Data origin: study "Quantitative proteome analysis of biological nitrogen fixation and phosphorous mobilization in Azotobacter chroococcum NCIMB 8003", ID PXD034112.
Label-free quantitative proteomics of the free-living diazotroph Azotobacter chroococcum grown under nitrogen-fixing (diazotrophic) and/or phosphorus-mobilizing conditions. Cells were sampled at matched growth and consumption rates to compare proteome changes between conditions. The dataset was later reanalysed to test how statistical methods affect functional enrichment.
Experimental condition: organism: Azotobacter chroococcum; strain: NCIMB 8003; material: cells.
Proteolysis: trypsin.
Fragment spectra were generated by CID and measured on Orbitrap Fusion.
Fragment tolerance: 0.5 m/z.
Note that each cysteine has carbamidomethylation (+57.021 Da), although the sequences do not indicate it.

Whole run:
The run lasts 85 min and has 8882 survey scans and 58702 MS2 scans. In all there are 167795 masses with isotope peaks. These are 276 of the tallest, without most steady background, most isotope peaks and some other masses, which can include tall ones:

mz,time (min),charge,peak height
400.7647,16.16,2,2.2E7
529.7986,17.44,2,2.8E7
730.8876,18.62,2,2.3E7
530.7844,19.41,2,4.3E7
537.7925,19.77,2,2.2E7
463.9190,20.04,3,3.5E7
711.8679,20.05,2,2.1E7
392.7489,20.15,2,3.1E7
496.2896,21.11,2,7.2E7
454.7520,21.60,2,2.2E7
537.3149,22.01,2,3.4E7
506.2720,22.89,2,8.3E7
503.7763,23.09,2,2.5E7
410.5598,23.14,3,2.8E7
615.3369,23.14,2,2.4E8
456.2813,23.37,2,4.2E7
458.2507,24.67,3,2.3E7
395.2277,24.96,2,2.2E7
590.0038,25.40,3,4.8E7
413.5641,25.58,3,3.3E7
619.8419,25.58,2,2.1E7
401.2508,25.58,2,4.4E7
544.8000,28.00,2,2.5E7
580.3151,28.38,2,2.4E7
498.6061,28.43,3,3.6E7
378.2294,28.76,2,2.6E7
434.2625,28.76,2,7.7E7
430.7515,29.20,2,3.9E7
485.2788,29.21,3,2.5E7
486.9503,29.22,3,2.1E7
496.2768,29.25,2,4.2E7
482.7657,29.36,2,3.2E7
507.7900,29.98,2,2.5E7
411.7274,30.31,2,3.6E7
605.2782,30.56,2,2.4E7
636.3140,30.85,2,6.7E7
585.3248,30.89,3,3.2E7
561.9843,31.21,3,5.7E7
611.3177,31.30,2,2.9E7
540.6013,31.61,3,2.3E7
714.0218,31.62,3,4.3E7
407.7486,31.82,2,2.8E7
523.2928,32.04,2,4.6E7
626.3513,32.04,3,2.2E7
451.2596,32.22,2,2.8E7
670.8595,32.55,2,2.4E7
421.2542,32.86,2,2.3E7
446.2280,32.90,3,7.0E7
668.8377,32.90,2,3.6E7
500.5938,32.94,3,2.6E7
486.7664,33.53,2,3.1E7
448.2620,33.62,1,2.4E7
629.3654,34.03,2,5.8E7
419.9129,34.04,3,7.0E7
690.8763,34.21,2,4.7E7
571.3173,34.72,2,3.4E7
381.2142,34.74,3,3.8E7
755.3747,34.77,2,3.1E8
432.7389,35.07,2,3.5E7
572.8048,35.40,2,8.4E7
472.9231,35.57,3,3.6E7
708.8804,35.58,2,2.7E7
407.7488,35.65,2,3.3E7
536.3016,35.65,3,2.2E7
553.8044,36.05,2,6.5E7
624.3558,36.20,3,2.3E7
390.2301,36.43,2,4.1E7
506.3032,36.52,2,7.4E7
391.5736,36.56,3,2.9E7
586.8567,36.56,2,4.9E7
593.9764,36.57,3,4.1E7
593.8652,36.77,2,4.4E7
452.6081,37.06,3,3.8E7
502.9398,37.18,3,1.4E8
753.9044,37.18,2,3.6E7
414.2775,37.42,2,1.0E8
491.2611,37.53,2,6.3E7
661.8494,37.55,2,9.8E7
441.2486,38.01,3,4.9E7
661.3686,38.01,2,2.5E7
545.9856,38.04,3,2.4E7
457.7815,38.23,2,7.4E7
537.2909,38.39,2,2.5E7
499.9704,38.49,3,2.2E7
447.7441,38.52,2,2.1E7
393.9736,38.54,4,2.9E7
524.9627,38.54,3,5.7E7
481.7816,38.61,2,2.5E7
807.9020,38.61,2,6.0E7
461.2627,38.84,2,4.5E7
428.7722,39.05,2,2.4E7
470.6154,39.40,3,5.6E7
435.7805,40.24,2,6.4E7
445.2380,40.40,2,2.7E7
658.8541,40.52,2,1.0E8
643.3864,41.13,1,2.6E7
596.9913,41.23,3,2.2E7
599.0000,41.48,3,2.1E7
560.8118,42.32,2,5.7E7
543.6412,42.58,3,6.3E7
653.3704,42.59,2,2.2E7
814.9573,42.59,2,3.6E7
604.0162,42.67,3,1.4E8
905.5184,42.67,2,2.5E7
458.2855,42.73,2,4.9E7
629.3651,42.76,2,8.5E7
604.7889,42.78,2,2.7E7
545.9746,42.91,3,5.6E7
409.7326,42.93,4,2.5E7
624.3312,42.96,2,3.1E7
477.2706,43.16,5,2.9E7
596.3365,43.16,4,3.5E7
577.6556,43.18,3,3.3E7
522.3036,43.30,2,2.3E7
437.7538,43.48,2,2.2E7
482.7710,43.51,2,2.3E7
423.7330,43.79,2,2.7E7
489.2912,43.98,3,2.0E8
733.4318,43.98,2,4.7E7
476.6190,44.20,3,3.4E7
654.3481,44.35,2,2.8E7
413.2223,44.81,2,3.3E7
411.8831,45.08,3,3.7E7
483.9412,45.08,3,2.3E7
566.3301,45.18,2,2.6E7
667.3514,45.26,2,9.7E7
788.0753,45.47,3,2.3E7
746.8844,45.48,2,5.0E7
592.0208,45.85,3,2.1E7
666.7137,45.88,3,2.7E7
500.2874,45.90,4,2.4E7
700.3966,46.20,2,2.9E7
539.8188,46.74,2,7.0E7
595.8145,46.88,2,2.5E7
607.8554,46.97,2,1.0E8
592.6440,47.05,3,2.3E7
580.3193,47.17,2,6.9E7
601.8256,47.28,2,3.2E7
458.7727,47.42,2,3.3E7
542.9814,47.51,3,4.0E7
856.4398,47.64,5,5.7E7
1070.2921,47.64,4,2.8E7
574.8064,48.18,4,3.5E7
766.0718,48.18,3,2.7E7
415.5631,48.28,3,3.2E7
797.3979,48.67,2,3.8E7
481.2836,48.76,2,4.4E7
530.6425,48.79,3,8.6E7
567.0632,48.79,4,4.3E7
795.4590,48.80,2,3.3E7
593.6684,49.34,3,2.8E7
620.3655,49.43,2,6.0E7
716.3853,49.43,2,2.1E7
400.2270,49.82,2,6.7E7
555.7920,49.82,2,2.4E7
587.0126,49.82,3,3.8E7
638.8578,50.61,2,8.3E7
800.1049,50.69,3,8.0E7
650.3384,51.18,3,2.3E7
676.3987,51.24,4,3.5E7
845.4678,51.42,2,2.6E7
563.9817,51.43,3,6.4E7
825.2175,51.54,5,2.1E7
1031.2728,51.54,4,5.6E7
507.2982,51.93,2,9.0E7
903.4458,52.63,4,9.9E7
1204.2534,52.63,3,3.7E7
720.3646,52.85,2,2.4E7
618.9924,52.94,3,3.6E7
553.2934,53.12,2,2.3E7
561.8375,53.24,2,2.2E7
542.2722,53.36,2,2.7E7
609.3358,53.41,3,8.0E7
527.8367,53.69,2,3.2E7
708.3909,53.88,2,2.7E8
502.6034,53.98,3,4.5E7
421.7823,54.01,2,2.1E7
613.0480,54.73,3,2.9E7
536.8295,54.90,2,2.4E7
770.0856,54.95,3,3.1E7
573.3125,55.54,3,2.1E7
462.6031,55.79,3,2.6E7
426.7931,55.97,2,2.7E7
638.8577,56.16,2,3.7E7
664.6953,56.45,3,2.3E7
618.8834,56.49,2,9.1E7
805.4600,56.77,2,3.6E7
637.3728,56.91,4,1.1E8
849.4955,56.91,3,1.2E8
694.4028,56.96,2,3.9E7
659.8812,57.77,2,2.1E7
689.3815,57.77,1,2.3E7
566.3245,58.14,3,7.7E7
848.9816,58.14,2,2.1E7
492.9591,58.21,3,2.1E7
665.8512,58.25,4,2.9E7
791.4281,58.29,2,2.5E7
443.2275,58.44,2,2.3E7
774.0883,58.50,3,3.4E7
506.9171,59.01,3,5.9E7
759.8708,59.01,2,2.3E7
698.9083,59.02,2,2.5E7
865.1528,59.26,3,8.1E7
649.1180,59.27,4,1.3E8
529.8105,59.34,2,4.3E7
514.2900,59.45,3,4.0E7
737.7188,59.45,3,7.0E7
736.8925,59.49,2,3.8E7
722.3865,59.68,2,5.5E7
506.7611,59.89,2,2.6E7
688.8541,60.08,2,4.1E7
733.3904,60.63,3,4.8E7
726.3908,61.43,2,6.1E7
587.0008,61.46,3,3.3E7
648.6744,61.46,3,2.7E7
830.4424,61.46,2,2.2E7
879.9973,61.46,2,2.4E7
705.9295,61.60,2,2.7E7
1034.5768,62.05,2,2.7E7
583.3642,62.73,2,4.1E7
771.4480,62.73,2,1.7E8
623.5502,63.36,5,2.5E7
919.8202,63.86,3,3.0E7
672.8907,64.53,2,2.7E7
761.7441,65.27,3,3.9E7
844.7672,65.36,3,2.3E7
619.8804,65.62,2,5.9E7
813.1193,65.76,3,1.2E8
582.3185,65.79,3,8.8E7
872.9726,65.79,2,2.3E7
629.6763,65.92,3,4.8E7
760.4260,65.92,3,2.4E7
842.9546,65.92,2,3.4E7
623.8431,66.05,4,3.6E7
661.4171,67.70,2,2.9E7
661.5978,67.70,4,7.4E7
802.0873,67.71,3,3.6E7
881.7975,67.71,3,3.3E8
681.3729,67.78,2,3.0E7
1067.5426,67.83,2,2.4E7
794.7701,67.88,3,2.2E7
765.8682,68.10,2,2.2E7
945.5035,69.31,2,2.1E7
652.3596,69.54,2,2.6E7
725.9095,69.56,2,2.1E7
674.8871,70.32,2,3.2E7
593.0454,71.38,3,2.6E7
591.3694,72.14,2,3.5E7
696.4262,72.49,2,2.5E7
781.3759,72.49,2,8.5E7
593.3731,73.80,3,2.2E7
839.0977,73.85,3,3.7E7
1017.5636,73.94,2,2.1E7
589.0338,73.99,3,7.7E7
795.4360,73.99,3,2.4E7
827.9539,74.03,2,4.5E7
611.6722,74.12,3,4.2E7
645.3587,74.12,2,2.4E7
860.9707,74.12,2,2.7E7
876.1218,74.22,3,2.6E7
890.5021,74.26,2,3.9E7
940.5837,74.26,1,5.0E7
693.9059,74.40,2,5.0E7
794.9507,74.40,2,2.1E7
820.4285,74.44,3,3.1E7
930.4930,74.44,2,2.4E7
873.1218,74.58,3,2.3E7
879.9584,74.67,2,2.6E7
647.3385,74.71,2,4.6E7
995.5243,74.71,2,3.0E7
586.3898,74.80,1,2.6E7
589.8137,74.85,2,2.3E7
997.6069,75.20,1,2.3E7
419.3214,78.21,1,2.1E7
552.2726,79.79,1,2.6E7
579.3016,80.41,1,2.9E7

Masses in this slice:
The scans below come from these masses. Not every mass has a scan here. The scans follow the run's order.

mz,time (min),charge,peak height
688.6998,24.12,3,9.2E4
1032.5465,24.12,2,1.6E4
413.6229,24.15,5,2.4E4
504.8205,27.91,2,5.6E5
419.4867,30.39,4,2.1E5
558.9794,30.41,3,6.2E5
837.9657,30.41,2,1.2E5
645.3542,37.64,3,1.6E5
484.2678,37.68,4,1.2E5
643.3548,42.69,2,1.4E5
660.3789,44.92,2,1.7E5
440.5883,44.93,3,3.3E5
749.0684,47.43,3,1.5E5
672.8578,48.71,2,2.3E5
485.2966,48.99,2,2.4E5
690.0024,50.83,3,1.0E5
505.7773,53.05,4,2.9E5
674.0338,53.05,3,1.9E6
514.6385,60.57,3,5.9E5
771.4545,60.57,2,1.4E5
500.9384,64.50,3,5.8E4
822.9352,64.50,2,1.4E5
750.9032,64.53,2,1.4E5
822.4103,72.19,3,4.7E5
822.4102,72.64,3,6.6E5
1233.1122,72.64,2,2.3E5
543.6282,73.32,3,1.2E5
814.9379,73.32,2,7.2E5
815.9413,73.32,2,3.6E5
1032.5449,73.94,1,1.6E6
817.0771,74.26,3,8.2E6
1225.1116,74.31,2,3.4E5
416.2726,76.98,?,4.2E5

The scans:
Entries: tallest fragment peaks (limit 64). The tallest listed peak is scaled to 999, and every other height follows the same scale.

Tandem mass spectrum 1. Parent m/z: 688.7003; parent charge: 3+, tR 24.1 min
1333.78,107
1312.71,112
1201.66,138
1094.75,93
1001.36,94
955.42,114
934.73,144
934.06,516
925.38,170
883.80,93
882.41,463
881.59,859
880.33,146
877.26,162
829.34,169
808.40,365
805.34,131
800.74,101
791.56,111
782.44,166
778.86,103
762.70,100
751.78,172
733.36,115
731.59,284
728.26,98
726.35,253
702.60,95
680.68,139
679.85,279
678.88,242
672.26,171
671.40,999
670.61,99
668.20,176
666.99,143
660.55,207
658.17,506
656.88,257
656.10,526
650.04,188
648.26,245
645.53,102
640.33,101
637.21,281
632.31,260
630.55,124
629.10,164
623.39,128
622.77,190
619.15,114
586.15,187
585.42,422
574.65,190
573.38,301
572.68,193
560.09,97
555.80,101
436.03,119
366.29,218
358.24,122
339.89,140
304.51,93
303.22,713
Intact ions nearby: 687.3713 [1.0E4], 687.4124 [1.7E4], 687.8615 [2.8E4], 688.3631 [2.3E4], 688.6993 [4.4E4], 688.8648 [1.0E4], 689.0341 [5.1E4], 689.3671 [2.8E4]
Ion assignments: 303.22 = y2; 585.42 = y16+++; 656.10 = y18+++; 660.55 = y6; 731.59 = y7 or b14++; 791.56 = b7; 808.40 = y15++; 877.26 = y16++; 881.59 = b17++; 1333.78 = b12
Top candidate: VVIHLNDENGNKAGANDKR
Posterior probability: 90%

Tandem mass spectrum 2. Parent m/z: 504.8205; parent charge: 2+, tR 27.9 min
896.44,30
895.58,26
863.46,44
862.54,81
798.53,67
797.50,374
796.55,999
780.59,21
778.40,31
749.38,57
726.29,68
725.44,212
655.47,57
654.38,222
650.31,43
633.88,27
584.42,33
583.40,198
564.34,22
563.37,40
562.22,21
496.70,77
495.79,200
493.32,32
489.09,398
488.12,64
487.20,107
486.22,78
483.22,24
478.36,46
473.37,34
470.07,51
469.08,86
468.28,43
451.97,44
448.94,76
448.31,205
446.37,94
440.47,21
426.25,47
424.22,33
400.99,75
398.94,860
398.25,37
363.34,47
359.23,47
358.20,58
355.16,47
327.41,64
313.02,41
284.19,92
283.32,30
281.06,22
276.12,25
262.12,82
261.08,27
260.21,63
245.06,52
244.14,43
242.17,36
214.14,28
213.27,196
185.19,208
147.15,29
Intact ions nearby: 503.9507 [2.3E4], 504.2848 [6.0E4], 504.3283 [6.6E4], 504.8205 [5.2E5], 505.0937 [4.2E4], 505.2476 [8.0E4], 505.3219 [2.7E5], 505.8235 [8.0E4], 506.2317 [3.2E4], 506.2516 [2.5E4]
Ion assignments: 147.15 = y1; 185.19 = a2; 213.27 = b2; 242.17 = y2-H2O; 260.21 = y2; 284.19 = b3; 398.94 = y8++; 426.25 = b5; 446.37 = y4; 448.31 = y9++; 495.79 = precursor-H2O++; 563.37 = b6; 583.40 = y5; 584.42 = y5 isotope; 650.31 = b7; 654.38 = y6; 655.47 = y6 isotope; 725.44 = y7; 726.29 = y7 isotope; 749.38 = b8; 778.40 = y8-H2O; 796.55 = y8; 797.50 = y8 isotope; 862.54 = b9; 863.46 = b9 isotope; 895.58 = y9
Top candidate: IVAAAHSVLK
Posterior probability: 99%

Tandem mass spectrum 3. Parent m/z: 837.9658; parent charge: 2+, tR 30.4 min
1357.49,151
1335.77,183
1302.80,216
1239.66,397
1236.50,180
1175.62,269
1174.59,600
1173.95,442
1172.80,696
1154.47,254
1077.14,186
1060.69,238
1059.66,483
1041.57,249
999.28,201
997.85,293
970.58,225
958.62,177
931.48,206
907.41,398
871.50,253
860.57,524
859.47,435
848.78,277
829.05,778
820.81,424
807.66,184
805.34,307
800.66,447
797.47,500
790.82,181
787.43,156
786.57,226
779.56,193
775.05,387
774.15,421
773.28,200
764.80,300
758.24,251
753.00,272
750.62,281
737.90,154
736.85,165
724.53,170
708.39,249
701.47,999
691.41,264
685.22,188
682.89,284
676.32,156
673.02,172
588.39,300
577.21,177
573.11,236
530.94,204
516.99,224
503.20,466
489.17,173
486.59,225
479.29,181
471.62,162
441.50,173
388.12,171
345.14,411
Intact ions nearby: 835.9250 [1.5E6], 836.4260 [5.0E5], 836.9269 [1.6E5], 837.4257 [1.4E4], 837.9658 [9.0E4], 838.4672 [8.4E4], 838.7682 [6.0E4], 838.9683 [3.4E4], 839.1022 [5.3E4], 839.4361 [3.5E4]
Ion assignments: 345.14 = a4; 388.12 = y4-H2O; 503.20 = y5; 701.47 = y13++; 758.24 = y7; 829.05 = precursor-H2O++; 871.50 = y8; 958.62 = y9; 1041.57 = y10-H2O; 1059.66 = y10; 1060.69 = y10 isotope; 1154.47 = b11-H2O; 1172.80 = b11; 1173.95 = b11 isotope; 1174.59 = y11; 1175.62 = y11 isotope; 1302.80 = y12
Top candidate: ASDVKDTSLRVPTGTK
Posterior probability: 99%

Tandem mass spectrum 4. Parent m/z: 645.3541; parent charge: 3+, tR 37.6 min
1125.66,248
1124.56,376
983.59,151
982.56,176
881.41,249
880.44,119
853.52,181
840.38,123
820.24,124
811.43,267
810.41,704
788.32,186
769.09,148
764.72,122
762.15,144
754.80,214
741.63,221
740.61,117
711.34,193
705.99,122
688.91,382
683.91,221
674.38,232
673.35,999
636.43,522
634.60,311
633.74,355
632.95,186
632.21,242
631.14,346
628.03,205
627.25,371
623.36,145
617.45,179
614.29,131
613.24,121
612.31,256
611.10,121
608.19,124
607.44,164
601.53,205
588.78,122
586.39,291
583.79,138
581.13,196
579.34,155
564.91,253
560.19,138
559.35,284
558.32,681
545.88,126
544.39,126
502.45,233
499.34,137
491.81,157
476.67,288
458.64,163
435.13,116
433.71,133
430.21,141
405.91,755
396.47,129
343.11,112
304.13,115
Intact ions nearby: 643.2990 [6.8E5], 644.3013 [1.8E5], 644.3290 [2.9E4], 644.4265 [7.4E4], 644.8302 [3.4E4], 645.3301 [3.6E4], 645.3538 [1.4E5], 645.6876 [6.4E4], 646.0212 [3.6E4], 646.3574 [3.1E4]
Ion assignments: 405.91 = y8++; 430.21 = y4; 476.67 = y10++; 491.81 = b9++; 558.32 = y6; 559.35 = y6 isotope; 612.31 = y13++; 623.36 = b5-NH3; 631.14 = b12++; 673.35 = y7; 674.38 = y7 isotope; 688.91 = b13++; 711.34 = b6; 769.09 = y16++; 788.32 = b16++; 810.41 = y8; 811.43 = y8 isotope; 853.52 = b8; 880.44 = b18++; 881.41 = y9; 982.56 = b9; 1124.56 = b11; 1125.66 = b11 isotope
Top candidate: IQRELAAAEAAHDGAAIAR
Posterior probability: 99%

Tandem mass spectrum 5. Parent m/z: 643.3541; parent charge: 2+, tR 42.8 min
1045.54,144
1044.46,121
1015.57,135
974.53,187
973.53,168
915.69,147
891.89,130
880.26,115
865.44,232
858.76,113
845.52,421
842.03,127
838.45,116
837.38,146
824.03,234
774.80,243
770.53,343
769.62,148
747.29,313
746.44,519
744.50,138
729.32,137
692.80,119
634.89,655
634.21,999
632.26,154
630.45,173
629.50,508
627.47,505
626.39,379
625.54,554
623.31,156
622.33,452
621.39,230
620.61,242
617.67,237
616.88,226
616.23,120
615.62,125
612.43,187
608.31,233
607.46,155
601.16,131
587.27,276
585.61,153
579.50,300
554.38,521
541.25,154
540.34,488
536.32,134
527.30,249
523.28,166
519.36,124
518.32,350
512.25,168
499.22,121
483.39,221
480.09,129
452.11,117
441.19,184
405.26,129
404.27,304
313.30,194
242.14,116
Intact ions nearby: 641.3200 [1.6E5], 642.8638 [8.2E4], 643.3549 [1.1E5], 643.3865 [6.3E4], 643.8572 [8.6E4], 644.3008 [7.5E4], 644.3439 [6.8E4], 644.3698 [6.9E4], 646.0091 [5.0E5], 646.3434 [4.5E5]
Ion assignments: 242.14 = b3; 313.30 = b4; 404.27 = y4; 441.19 = b5; 518.32 = y5; 519.36 = y5 isotope; 540.34 = b6; 541.25 = b6 isotope; 579.50 = y11++; 634.21 = precursor-H2O++; 746.44 = y7; 747.29 = y7 isotope; 845.52 = y8; 865.44 = b9-NH3; 973.53 = y9; 1044.46 = y10
Top candidate: GALAQVVENGTAR
Posterior probability: 99%

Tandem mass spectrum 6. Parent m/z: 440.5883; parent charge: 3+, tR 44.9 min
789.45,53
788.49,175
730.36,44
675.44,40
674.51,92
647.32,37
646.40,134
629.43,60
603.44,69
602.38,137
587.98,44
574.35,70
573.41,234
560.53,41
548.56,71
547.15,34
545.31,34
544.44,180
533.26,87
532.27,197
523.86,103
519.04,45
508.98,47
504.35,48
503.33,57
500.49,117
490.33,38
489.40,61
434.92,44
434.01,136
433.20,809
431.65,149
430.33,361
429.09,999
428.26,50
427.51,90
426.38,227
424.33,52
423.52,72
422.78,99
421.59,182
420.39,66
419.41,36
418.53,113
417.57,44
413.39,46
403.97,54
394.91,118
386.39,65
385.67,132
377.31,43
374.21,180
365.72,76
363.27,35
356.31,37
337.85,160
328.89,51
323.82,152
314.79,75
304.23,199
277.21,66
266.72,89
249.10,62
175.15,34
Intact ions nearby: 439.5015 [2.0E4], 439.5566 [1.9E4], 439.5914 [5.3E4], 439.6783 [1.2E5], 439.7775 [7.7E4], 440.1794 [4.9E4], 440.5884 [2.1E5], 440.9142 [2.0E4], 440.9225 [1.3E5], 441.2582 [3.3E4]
Ion assignments: 175.15 = y1; 266.72 = y4++; 304.23 = y2; 323.82 = y5++; 337.85 = b6++; 374.21 = y6++; 394.91 = b7++; 426.38 = b4; 427.51 = b4 isotope; 433.20 = y3; 434.01 = y3 isotope; 508.98 = b9++; 532.27 = y4; 533.26 = y4 isotope; 573.41 = b5 or b10++; 646.40 = y5; 647.32 = y5 isotope; 674.51 = b6; 675.44 = b6 isotope; 788.49 = b7; 789.45 = b7 isotope
Top candidate: KIALFTNVEER
Posterior probability: 99%

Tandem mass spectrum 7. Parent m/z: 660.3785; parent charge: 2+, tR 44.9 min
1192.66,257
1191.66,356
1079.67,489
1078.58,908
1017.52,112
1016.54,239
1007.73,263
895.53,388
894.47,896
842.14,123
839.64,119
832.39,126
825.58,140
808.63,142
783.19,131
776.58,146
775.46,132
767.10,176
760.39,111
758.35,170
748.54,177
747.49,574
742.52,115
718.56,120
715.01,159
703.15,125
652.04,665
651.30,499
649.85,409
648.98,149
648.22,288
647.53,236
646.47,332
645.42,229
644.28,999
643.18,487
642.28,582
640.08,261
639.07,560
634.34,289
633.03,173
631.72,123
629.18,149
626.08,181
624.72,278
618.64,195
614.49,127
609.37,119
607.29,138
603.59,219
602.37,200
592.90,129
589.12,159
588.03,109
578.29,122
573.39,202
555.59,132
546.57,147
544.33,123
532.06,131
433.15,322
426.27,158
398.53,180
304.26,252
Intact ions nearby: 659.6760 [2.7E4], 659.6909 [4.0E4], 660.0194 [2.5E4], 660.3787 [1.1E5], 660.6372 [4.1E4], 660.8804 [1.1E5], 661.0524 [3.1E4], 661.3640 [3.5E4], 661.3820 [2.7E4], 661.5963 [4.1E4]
The same neutral mass as scan 6, in a different charge state and at about the same time. The peaks in common include that scan's b4, y2, y3 and y5.
Ion assignments: 304.26 = y2; 426.27 = b4; 433.15 = y3; 573.39 = b5; 646.47 = y5; 651.30 = precursor-H2O++; 747.49 = y6; 748.54 = y6 isotope; 894.47 = y7; 895.53 = y7 isotope; 1007.73 = y8; 1016.54 = b9; 1017.52 = b9 isotope; 1078.58 = y9; 1079.67 = y9 isotope; 1191.66 = y10; 1192.66 = y10 isotope
Top candidate: KIALFTNVEER
Posterior probability: 99%

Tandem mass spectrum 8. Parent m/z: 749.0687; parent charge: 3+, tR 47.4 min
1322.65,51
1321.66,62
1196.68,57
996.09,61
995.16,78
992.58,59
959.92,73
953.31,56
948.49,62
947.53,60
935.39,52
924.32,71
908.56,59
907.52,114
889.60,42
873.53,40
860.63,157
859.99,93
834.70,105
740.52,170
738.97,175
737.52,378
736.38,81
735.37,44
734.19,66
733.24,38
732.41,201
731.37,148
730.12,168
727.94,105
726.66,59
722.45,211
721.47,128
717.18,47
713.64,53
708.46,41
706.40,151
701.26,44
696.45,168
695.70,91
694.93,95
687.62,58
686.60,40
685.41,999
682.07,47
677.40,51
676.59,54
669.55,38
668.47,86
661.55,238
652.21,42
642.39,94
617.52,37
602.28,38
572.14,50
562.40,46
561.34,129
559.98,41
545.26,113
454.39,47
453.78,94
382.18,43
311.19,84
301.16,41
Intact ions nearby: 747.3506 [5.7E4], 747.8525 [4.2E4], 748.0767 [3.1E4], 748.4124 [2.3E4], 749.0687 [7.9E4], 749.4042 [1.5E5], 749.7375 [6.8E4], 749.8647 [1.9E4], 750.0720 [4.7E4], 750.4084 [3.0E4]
Ion assignments: 561.34 = y5; 562.40 = y5 isotope; 661.55 = y12++; 706.40 = y20+++; 730.12 = y7-NH3; 738.97 = b7; 859.99 = y16++; 907.52 = b17-H2O++; 924.32 = b9; 947.53 = y9; 995.16 = y19++; 1321.66 = y12; 1322.65 = y12 isotope
Top candidate: QQAAKPDGKPNYSLADFVAPK
Posterior probability: 90%

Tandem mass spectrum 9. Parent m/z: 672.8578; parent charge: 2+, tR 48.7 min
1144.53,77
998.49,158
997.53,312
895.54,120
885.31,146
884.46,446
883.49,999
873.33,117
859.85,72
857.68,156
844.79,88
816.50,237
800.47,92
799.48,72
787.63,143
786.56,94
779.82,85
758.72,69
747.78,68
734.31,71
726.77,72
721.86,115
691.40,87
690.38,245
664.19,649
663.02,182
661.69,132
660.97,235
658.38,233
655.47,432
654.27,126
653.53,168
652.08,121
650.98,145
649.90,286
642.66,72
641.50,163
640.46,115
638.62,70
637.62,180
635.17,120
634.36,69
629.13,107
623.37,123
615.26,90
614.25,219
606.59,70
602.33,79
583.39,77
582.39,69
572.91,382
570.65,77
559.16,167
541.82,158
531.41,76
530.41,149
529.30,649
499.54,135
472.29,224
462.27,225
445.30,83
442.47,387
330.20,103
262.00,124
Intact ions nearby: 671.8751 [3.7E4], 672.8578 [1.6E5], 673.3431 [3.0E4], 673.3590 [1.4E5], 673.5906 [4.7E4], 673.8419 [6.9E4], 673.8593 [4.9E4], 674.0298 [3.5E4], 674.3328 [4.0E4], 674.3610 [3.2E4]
Ion assignments: 330.20 = b3-H2O; 442.47 = y8++; 445.30 = b4-NH3; 462.27 = b4; 472.29 = y4; 499.54 = y9++; 529.30 = y5; 530.41 = y5 isotope; 572.91 = y10++; 623.37 = y11++; 658.38 = y6; 664.19 = precursor-H2O++; 786.56 = y7; 799.48 = b7-NH3; 816.50 = b7; 873.33 = b8; 883.49 = y8; 884.46 = y8 isotope; 997.53 = y9; 998.49 = y9 isotope; 1144.53 = y10
Top candidate: VTFNPQEGPSLR
Posterior probability: 99%

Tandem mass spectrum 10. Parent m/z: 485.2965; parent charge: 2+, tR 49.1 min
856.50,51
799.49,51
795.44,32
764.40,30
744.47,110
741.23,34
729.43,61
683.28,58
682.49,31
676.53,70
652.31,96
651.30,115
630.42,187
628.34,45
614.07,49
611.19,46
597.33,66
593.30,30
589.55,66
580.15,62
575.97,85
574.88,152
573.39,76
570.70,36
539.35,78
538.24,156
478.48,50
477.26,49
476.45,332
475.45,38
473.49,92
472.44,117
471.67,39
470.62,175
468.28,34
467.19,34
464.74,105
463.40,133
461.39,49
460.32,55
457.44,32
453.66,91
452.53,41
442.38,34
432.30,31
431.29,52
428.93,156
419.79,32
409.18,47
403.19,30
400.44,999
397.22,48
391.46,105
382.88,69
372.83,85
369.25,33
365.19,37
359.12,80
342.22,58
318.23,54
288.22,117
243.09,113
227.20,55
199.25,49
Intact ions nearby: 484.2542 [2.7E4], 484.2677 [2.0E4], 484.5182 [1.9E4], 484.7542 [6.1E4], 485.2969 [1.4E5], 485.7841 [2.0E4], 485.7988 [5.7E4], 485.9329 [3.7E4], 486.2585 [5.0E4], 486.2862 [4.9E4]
Ion assignments: 288.22 = y2; 342.22 = y3-NH3; 359.12 = y3; 391.46 = y7-H2O++; 397.22 = b4; 400.44 = y7++; 428.93 = y8++; 472.44 = y4; 476.45 = precursor-H2O++; 573.39 = y5; 593.30 = b6-H2O; 682.49 = b7; 795.44 = b8; 799.49 = y7; 856.50 = y8
Top candidate: LGPETLAIR
Posterior probability: 99%

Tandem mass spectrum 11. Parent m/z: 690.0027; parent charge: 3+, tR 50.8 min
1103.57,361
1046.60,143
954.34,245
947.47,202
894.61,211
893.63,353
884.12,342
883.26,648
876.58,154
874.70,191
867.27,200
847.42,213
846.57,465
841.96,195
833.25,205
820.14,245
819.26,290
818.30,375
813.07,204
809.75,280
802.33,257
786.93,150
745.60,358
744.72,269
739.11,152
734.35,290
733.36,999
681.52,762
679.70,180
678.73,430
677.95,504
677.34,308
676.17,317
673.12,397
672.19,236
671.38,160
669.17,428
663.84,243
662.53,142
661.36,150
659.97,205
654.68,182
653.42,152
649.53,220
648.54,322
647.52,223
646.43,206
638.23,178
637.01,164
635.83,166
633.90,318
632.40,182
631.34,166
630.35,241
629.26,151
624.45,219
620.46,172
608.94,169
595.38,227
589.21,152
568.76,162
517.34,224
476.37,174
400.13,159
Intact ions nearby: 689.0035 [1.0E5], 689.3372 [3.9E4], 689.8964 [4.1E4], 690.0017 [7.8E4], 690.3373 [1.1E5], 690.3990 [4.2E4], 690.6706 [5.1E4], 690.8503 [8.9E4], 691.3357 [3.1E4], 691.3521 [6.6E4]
Ion assignments: 624.45 = y11++; 659.97 = y12++; 733.36 = y6; 734.35 = y6 isotope; 818.30 = y15++; 846.57 = y7; 847.42 = y7 isotope; 883.26 = y16++; 947.47 = y8 or b18++
Top candidate: FGVEM(ox)IGANADTIDKAEDR
Posterior probability: 85%

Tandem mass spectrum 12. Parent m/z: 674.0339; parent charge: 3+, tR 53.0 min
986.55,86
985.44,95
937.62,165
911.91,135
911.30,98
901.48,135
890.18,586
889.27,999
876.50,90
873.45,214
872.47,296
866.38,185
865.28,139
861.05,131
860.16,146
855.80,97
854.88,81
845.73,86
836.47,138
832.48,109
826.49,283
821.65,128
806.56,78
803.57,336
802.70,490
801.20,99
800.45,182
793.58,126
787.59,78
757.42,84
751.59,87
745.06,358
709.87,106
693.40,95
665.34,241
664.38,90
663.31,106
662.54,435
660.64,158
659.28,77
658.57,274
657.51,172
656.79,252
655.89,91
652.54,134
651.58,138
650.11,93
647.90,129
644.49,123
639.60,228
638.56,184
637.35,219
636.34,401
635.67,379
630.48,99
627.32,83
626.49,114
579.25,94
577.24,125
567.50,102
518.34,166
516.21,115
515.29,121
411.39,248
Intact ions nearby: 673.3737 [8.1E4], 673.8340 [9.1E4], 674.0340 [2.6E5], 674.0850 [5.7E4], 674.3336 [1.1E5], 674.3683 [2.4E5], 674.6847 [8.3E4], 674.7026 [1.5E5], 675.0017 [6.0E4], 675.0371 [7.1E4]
Ion assignments: 515.29 = b5; 518.34 = y9++; 635.67 = y17+++; 636.34 = y5; 637.35 = y5 isotope; 757.42 = b7; 802.70 = y14++; 806.56 = b15++; 821.65 = y7; 889.27 = y16++; 937.62 = b17++; 985.44 = b9
Top candidate: DKGDVELIDVDGKNIYVK
Posterior probability: 99%

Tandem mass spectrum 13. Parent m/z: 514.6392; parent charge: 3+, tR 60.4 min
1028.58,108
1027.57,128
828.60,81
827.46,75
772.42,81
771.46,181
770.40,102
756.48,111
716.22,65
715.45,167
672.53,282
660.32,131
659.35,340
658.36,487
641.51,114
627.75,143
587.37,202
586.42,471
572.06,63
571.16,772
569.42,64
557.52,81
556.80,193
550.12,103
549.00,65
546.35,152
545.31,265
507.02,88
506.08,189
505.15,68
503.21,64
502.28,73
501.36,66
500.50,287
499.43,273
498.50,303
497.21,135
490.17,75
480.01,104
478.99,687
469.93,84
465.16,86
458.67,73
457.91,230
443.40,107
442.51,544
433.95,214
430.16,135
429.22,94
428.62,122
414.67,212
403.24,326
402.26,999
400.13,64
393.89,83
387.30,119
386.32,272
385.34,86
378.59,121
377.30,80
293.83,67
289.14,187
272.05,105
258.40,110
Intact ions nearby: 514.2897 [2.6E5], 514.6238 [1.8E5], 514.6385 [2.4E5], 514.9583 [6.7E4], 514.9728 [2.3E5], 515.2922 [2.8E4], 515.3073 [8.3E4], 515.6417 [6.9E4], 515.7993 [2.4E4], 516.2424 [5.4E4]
Ion assignments: 258.40 = y4++; 289.14 = y2; 293.83 = y5++; 393.89 = y7++; 402.26 = y3; 403.24 = y3 isotope; 469.93 = b8-H2O++; 478.99 = b8++; 569.42 = y5-NH3; 571.16 = b10++; 586.42 = y5; 587.37 = y5 isotope; 627.75 = b11++; 641.51 = y11++; 715.45 = y6; 756.48 = b6; 827.46 = b7; 1027.57 = b9
Top candidate: LFRLPEAEAIINR
Posterior probability: 95%

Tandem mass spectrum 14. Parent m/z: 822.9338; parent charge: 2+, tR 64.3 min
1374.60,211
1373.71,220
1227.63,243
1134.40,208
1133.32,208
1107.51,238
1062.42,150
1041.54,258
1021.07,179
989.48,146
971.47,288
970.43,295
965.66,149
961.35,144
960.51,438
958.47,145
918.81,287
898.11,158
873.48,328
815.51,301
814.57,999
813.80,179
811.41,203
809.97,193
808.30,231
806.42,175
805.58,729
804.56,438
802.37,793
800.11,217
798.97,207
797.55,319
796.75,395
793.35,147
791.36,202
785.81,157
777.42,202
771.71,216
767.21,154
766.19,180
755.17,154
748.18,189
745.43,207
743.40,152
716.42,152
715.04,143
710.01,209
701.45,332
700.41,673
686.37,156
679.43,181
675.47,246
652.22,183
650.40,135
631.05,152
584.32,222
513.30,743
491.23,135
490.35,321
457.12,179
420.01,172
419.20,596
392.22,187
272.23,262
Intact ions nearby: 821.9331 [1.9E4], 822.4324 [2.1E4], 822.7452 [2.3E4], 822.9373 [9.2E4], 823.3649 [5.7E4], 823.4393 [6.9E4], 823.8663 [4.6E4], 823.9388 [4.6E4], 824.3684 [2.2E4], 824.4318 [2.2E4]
Ion assignments: 272.23 = y2; 419.20 = y3; 420.01 = y3 isotope; 457.12 = b4; 490.35 = y4; 491.23 = y4 isotope; 675.47 = b6; 700.41 = y6; 701.45 = y6 isotope; 813.80 = precursor-H2O++; 814.57 = y7; 815.51 = y7 isotope; 970.43 = y9; 1041.54 = y10; 1373.71 = b13; 1374.60 = b13 isotope
Top candidate: VLEDM(ox)AGVNPLAFPR
Posterior probability: 99%

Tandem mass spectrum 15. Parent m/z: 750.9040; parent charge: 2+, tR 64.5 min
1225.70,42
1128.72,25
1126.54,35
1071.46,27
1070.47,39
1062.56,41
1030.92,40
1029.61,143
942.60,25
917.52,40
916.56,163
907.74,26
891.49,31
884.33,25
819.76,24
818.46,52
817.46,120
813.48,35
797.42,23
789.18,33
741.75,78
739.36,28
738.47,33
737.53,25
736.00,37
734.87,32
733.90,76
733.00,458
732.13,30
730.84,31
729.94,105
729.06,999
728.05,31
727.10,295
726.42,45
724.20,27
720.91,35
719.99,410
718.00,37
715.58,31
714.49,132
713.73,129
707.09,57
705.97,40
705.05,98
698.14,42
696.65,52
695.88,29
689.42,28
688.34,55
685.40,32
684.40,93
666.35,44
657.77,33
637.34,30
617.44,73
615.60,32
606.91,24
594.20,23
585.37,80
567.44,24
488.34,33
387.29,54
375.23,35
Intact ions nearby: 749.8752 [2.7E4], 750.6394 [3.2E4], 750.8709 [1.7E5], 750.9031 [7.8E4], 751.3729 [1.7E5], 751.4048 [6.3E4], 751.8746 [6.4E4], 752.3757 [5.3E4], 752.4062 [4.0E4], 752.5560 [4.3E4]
Ion assignments: 375.23 = y3; 488.34 = y4; 585.37 = b6; 617.44 = y5; 666.35 = b7-H2O; 684.40 = b7; 685.40 = b7 isotope; 688.34 = y6; 689.42 = y6 isotope; 813.48 = b8; 817.46 = y7; 818.46 = y7 isotope; 916.56 = y8; 917.52 = y8 isotope; 1029.61 = y9; 1126.54 = b11; 1128.72 = y10; 1225.70 = b12
Top candidate: GADEVLVEAELVEK
Posterior probability: 99%

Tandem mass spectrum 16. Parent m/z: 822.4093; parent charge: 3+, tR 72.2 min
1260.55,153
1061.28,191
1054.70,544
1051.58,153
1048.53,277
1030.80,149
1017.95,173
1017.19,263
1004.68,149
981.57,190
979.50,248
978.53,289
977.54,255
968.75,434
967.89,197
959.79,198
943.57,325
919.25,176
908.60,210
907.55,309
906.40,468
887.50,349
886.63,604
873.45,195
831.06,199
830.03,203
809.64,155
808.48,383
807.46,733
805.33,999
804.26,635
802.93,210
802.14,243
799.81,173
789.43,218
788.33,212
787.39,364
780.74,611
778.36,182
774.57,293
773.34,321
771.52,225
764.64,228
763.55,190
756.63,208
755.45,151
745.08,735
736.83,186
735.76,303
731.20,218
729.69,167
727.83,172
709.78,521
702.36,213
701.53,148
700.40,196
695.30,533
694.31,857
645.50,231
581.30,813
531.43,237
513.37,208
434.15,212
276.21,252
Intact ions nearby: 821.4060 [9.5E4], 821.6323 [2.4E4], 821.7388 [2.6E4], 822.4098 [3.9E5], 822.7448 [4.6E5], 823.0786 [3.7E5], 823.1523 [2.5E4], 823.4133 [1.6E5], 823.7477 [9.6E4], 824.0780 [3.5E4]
Ion assignments: 276.21 = y2; 434.15 = y4; 581.30 = y5; 645.50 = b14++; 694.31 = y6; 700.40 = b16-H2O++; 702.36 = b8; 709.78 = b16++; 735.76 = b17-H2O++; 745.08 = b17++; 771.52 = b18-H2O++; 773.34 = b9; 780.74 = b18++; 789.43 = y7-H2O; 807.46 = y7; 808.48 = y7 isotope; 830.03 = b19++; 873.45 = y18-H2O++; 886.63 = b20++; 906.40 = y8; 907.55 = y8 isotope; 967.89 = y20++; 977.54 = y9; 1048.53 = y10
Top candidate: DGSVTAGNASSLNDGAAAVLLM(ox)SAEK
Posterior probability: 45%
Other candidates: DGSVTAGNASSINDGAAAVLLM(ox)SAEK 45%
The I/L forms fit the peaks equally well.

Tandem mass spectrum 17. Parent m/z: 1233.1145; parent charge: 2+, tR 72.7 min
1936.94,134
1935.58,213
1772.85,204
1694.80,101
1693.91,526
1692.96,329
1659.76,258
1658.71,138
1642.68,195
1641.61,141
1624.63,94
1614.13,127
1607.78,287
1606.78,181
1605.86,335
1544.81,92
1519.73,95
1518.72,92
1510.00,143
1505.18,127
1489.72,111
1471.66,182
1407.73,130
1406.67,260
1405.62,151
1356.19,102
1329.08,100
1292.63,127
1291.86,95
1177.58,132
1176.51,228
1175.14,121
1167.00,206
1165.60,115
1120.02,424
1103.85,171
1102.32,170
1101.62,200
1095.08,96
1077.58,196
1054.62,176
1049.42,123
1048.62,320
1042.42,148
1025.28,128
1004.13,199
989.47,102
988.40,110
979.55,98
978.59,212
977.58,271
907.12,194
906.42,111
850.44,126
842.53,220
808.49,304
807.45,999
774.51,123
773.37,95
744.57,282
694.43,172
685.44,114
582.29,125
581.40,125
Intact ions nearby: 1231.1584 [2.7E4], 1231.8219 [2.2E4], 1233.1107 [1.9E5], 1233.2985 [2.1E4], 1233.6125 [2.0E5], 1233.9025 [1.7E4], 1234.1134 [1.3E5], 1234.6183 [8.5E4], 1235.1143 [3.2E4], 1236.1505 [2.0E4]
Ion assignments: 581.40 = y5; 694.43 = y6; 773.37 = b9; 807.45 = y7; 808.49 = y7 isotope; 906.42 = y8; 977.58 = y9; 978.59 = y9 isotope; 1048.62 = y10; 1049.42 = y10 isotope; 1101.62 = y11-H2O; 1103.85 = y23++; 1405.62 = y14; 1471.66 = b17-NH3; 1518.72 = y15; 1519.73 = y15 isotope; 1605.86 = y16; 1606.78 = y16 isotope; 1658.71 = b19; 1692.96 = y17
Top candidate: DGSVTAGNASSLNDGAAAVLLM(ox)SAEK
Posterior probability: 50%
Other candidates: DGSVTAGNASSINDGAAAVLLM(ox)SAEK 50%
The I/L forms fit the peaks equally well.

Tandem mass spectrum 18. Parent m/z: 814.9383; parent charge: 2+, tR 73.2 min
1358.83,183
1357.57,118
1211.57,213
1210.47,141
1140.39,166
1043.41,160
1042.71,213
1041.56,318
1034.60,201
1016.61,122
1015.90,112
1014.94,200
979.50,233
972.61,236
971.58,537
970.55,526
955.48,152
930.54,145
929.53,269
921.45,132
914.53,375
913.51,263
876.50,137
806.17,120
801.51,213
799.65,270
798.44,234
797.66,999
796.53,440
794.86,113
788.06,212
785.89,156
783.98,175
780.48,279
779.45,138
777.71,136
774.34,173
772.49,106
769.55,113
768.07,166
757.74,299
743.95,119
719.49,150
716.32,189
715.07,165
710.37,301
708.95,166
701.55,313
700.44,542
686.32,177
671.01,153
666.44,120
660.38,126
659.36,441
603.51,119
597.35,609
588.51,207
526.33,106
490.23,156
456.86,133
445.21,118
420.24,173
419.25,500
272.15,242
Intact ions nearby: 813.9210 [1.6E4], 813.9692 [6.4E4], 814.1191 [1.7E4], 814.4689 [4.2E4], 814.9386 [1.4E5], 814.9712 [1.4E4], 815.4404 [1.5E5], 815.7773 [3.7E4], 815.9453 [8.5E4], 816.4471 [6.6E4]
Compared with scan 14, this peptide measures about 15.99 Da lighter. Shared peaks include that scan's y2, y3, y4, y6, y9 and y10. Moved by the same mass: that scan's b6 to 659.36, b13 to 1357.57.
Ion assignments: 272.15 = y2; 419.25 = y3; 420.24 = y3 isotope; 490.23 = y4; 603.51 = y5; 659.36 = b6; 660.38 = b6 isotope; 700.44 = y6; 701.55 = y6 isotope; 708.95 = y13++; 716.32 = b7; 806.17 = precursor-H2O++; 913.51 = y8; 929.53 = b9; 930.54 = b9 isotope; 970.55 = y9; 1041.56 = y10; 1042.71 = y10 isotope; 1357.57 = b13
Top candidate: VLEDMAGVNPLAFPR
Posterior probability: 99%

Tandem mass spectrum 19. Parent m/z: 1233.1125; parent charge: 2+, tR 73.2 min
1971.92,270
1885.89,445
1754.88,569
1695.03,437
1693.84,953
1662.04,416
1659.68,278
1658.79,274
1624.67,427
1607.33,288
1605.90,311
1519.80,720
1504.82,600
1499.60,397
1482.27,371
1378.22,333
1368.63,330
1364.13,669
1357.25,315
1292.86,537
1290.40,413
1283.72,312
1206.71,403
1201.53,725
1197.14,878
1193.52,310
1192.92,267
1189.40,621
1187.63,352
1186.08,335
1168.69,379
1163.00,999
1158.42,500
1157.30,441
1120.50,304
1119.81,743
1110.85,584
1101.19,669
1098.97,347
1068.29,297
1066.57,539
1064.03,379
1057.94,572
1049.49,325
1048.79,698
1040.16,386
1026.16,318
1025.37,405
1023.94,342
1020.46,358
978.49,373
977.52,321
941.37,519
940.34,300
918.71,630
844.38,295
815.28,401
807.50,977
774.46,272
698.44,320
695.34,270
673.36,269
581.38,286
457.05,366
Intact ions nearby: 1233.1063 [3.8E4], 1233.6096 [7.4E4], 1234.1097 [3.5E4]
Ion assignments: 581.38 = y5; 807.50 = y7; 977.52 = y9; 1048.79 = y10; 1119.81 = y11; 1605.90 = y16; 1658.79 = b19; 1659.68 = b19 isotope
Top candidate: DGSVTAGNASSLNDGAAAVLLM(ox)SAEK
Posterior probability: 30%
Other candidates: DGSVTAGNASSINDGAAAVLLM(ox)SAEK 30%
The I/L forms fit the peaks equally well.

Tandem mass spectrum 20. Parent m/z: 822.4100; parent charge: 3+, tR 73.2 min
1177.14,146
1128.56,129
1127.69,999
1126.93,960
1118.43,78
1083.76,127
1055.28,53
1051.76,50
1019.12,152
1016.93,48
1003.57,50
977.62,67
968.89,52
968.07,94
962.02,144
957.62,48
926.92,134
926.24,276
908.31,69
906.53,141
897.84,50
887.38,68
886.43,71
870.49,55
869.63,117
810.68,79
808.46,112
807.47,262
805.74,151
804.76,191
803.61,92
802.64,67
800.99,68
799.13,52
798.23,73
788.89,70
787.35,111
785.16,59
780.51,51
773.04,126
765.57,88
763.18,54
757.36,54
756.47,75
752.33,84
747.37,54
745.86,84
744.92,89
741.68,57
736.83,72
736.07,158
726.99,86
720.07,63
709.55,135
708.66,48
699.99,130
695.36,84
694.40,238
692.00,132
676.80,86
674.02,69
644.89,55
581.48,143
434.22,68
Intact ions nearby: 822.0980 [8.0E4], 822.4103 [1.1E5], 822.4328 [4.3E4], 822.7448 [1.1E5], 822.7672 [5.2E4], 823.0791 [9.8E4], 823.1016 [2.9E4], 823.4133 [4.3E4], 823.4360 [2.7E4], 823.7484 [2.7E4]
Ion assignments: 434.22 = y4; 674.02 = b15++; 694.40 = y6; 695.36 = y6 isotope; 709.55 = b16++; 736.07 = b17-H2O++; 744.92 = b17++; 780.51 = b18++; 803.61 = y16++; 807.47 = y7; 808.46 = y7 isotope; 886.43 = b20++; 906.53 = y8; 968.07 = y20++; 977.62 = y9; 1003.57 = y21++
Top candidate: DGSVTAGNASSLNDGAAAVLLM(ox)SAEK
Posterior probability: 45%
Other candidates: DGSVTAGNASSINDGAAAVLLM(ox)SAEK 45%
The I/L forms fit the peaks equally well.

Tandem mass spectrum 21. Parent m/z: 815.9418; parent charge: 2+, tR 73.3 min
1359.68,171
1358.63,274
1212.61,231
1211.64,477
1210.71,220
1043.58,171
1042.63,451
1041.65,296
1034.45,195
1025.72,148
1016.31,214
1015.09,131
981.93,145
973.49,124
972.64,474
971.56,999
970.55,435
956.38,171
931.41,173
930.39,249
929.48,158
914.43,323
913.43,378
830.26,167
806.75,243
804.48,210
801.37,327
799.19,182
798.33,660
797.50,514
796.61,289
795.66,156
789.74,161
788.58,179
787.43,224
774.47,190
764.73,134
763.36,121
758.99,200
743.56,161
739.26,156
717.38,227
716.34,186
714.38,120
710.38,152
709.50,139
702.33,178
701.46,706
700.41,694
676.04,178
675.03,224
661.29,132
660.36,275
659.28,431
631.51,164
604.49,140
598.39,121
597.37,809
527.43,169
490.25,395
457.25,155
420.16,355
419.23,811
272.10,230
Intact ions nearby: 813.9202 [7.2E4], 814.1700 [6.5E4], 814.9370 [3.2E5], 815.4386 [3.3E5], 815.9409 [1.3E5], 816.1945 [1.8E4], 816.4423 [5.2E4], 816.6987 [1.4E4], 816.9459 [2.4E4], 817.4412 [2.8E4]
Ion assignments: 272.10 = y2; 419.23 = y3; 457.25 = b4; 490.25 = y4; 659.28 = b6; 700.41 = y6; 716.34 = b7; 787.43 = a8; 913.43 = y8; 929.48 = b9; 970.55 = y9; 1041.65 = y10; 1210.71 = b12
Top candidate: VLEDMAGVNPLAFPR at M+2
Posterior probability: 75%
Other candidates: VLEDMAGVN(deam)PLAFPR at M+1 25%
Deamidation and a 13C precursor both add about 1 Da.

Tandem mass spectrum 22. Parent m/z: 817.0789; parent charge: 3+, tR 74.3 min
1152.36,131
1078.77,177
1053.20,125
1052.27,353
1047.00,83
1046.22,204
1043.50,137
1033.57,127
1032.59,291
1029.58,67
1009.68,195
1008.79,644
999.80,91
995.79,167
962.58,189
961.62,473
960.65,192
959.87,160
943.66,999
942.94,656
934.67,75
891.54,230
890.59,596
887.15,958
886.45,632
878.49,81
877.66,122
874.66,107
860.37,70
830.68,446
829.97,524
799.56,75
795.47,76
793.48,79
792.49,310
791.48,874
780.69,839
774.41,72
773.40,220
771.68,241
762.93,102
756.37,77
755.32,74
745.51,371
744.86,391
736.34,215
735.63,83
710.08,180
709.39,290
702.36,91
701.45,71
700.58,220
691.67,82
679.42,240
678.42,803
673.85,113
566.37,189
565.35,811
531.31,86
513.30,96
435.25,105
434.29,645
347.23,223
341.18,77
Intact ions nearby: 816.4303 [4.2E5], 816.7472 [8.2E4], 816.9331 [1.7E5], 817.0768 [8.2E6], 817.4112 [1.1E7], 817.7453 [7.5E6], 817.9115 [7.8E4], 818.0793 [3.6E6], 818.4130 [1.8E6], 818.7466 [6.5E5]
Ion assignments: 341.18 = b4-H2O; 347.23 = y3; 434.29 = y4; 435.25 = y4 isotope; 513.30 = b6-H2O; 531.31 = b6; 565.35 = y5; 566.37 = y5 isotope; 673.85 = b15++; 678.42 = y6; 679.42 = y6 isotope; 700.58 = b16-H2O++; 702.36 = b8; 709.39 = b16++; 744.86 = b17++; 755.32 = b9-H2O; 756.37 = b9-NH3; 773.40 = b9; 780.69 = b18++; 791.48 = y7; 792.49 = y7 isotope; 795.47 = y16++; 829.97 = b19++; 860.37 = b10; 874.66 = y18++; 877.66 = b20-H2O++; 886.45 = b20++; 890.59 = y8; 891.54 = y8 isotope; 942.94 = b21++; 961.62 = y9; 962.58 = y9 isotope; 995.79 = y21++; 1008.79 = b22++; 1032.59 = y10; 1033.57 = y10 isotope; 1046.22 = y22++; 1052.27 = b23++; 1078.77 = b24-H2O++; 1152.36 = b25++
Top candidate: DGSVTAGNASSLNDGAAAVLLMSAEK
Posterior probability: 50%
Other candidates: DGSVTAGNASSINDGAAAVLLMSAEK 50%
The I/L forms fit the peaks equally well.

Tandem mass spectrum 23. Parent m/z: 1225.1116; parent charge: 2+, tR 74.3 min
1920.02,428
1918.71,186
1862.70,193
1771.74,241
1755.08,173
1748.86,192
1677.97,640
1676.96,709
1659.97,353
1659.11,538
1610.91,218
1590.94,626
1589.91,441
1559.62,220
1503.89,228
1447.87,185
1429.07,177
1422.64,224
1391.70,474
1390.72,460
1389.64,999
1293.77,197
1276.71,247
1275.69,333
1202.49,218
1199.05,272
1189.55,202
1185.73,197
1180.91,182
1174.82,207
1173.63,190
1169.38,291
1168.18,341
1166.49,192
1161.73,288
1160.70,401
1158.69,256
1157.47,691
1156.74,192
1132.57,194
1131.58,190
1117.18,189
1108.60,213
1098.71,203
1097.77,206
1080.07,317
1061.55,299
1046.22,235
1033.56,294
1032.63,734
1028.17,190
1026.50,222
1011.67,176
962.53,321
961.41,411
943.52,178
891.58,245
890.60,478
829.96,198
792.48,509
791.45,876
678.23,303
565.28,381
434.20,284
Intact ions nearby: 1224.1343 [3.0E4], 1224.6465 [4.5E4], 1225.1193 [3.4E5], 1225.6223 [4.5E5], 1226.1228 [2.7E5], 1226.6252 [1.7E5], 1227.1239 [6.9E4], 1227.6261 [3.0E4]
Ion assignments: 434.20 = y4; 565.28 = y5; 678.23 = y6; 791.45 = y7; 792.48 = y7 isotope; 890.60 = y8; 891.58 = y8 isotope; 943.52 = y9-H2O; 961.41 = y9; 962.53 = y9 isotope; 1032.63 = y10; 1033.56 = y10 isotope; 1046.22 = y22++; 1160.70 = y12; 1161.73 = y12 isotope; 1174.82 = b13; 1275.69 = y13; 1276.71 = y13 isotope; 1389.64 = y14; 1390.72 = y14 isotope; 1559.62 = b18; 1589.91 = y16; 1676.96 = y17; 1677.97 = y17 isotope; 1771.74 = b20
Top candidate: DGSVTAGNASSLNDGAAAVLLMSAEK
Posterior probability: 50%
Other candidates: DGSVTAGNASSINDGAAAVLLMSAEK 50%
The I/L forms fit the peaks equally well.

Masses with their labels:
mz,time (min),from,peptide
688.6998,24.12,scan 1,VVIHLNDENGNKAGANDKR
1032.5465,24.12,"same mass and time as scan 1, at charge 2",VVIHLNDENGNKAGANDKR
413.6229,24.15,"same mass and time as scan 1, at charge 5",VVIHLNDENGNKAGANDKR
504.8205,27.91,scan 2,IVAAAHSVLK
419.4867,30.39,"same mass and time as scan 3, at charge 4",ASDVKDTSLRVPTGTK
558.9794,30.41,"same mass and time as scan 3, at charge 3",ASDVKDTSLRVPTGTK
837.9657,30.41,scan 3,ASDVKDTSLRVPTGTK
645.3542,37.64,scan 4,IQRELAAAEAAHDGAAIAR
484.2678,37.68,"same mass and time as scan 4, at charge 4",IQRELAAAEAAHDGAAIAR
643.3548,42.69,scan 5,GALAQVVENGTAR
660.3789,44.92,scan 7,KIALFTNVEER
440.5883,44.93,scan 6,KIALFTNVEER
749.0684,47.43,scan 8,QQAAKPDGKPNYSLADFVAPK
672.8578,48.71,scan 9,VTFNPQEGPSLR
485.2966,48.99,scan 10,LGPETLAIR
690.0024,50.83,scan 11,FGVEM(ox)IGANADTIDKAEDR
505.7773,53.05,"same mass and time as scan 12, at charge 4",DKGDVELIDVDGKNIYVK
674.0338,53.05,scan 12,DKGDVELIDVDGKNIYVK
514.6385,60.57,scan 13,LFRLPEAEAIINR
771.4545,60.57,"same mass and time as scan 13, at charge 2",LFRLPEAEAIINR
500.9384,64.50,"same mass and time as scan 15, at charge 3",GADEVLVEAELVEK
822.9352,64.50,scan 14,VLEDM(ox)AGVNPLAFPR
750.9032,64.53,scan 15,GADEVLVEAELVEK
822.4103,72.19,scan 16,DGSVTAGNASSLNDGAAAVLLM(ox)SAEK (I or L uncertain)
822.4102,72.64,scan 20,DGSVTAGNASSLNDGAAAVLLM(ox)SAEK (I or L uncertain)
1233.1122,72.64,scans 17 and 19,DGSVTAGNASSLNDGAAAVLLM(ox)SAEK (I or L uncertain)
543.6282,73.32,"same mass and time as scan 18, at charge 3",VLEDMAGVNPLAFPR
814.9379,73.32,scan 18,VLEDMAGVNPLAFPR
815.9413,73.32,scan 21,VLEDMAGVNPLAFPR at M+2 (uncertain)
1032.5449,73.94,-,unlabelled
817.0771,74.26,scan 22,DGSVTAGNASSLNDGAAAVLLMSAEK (I or L uncertain)
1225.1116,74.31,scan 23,DGSVTAGNASSLNDGAAAVLLMSAEK (I or L uncertain)
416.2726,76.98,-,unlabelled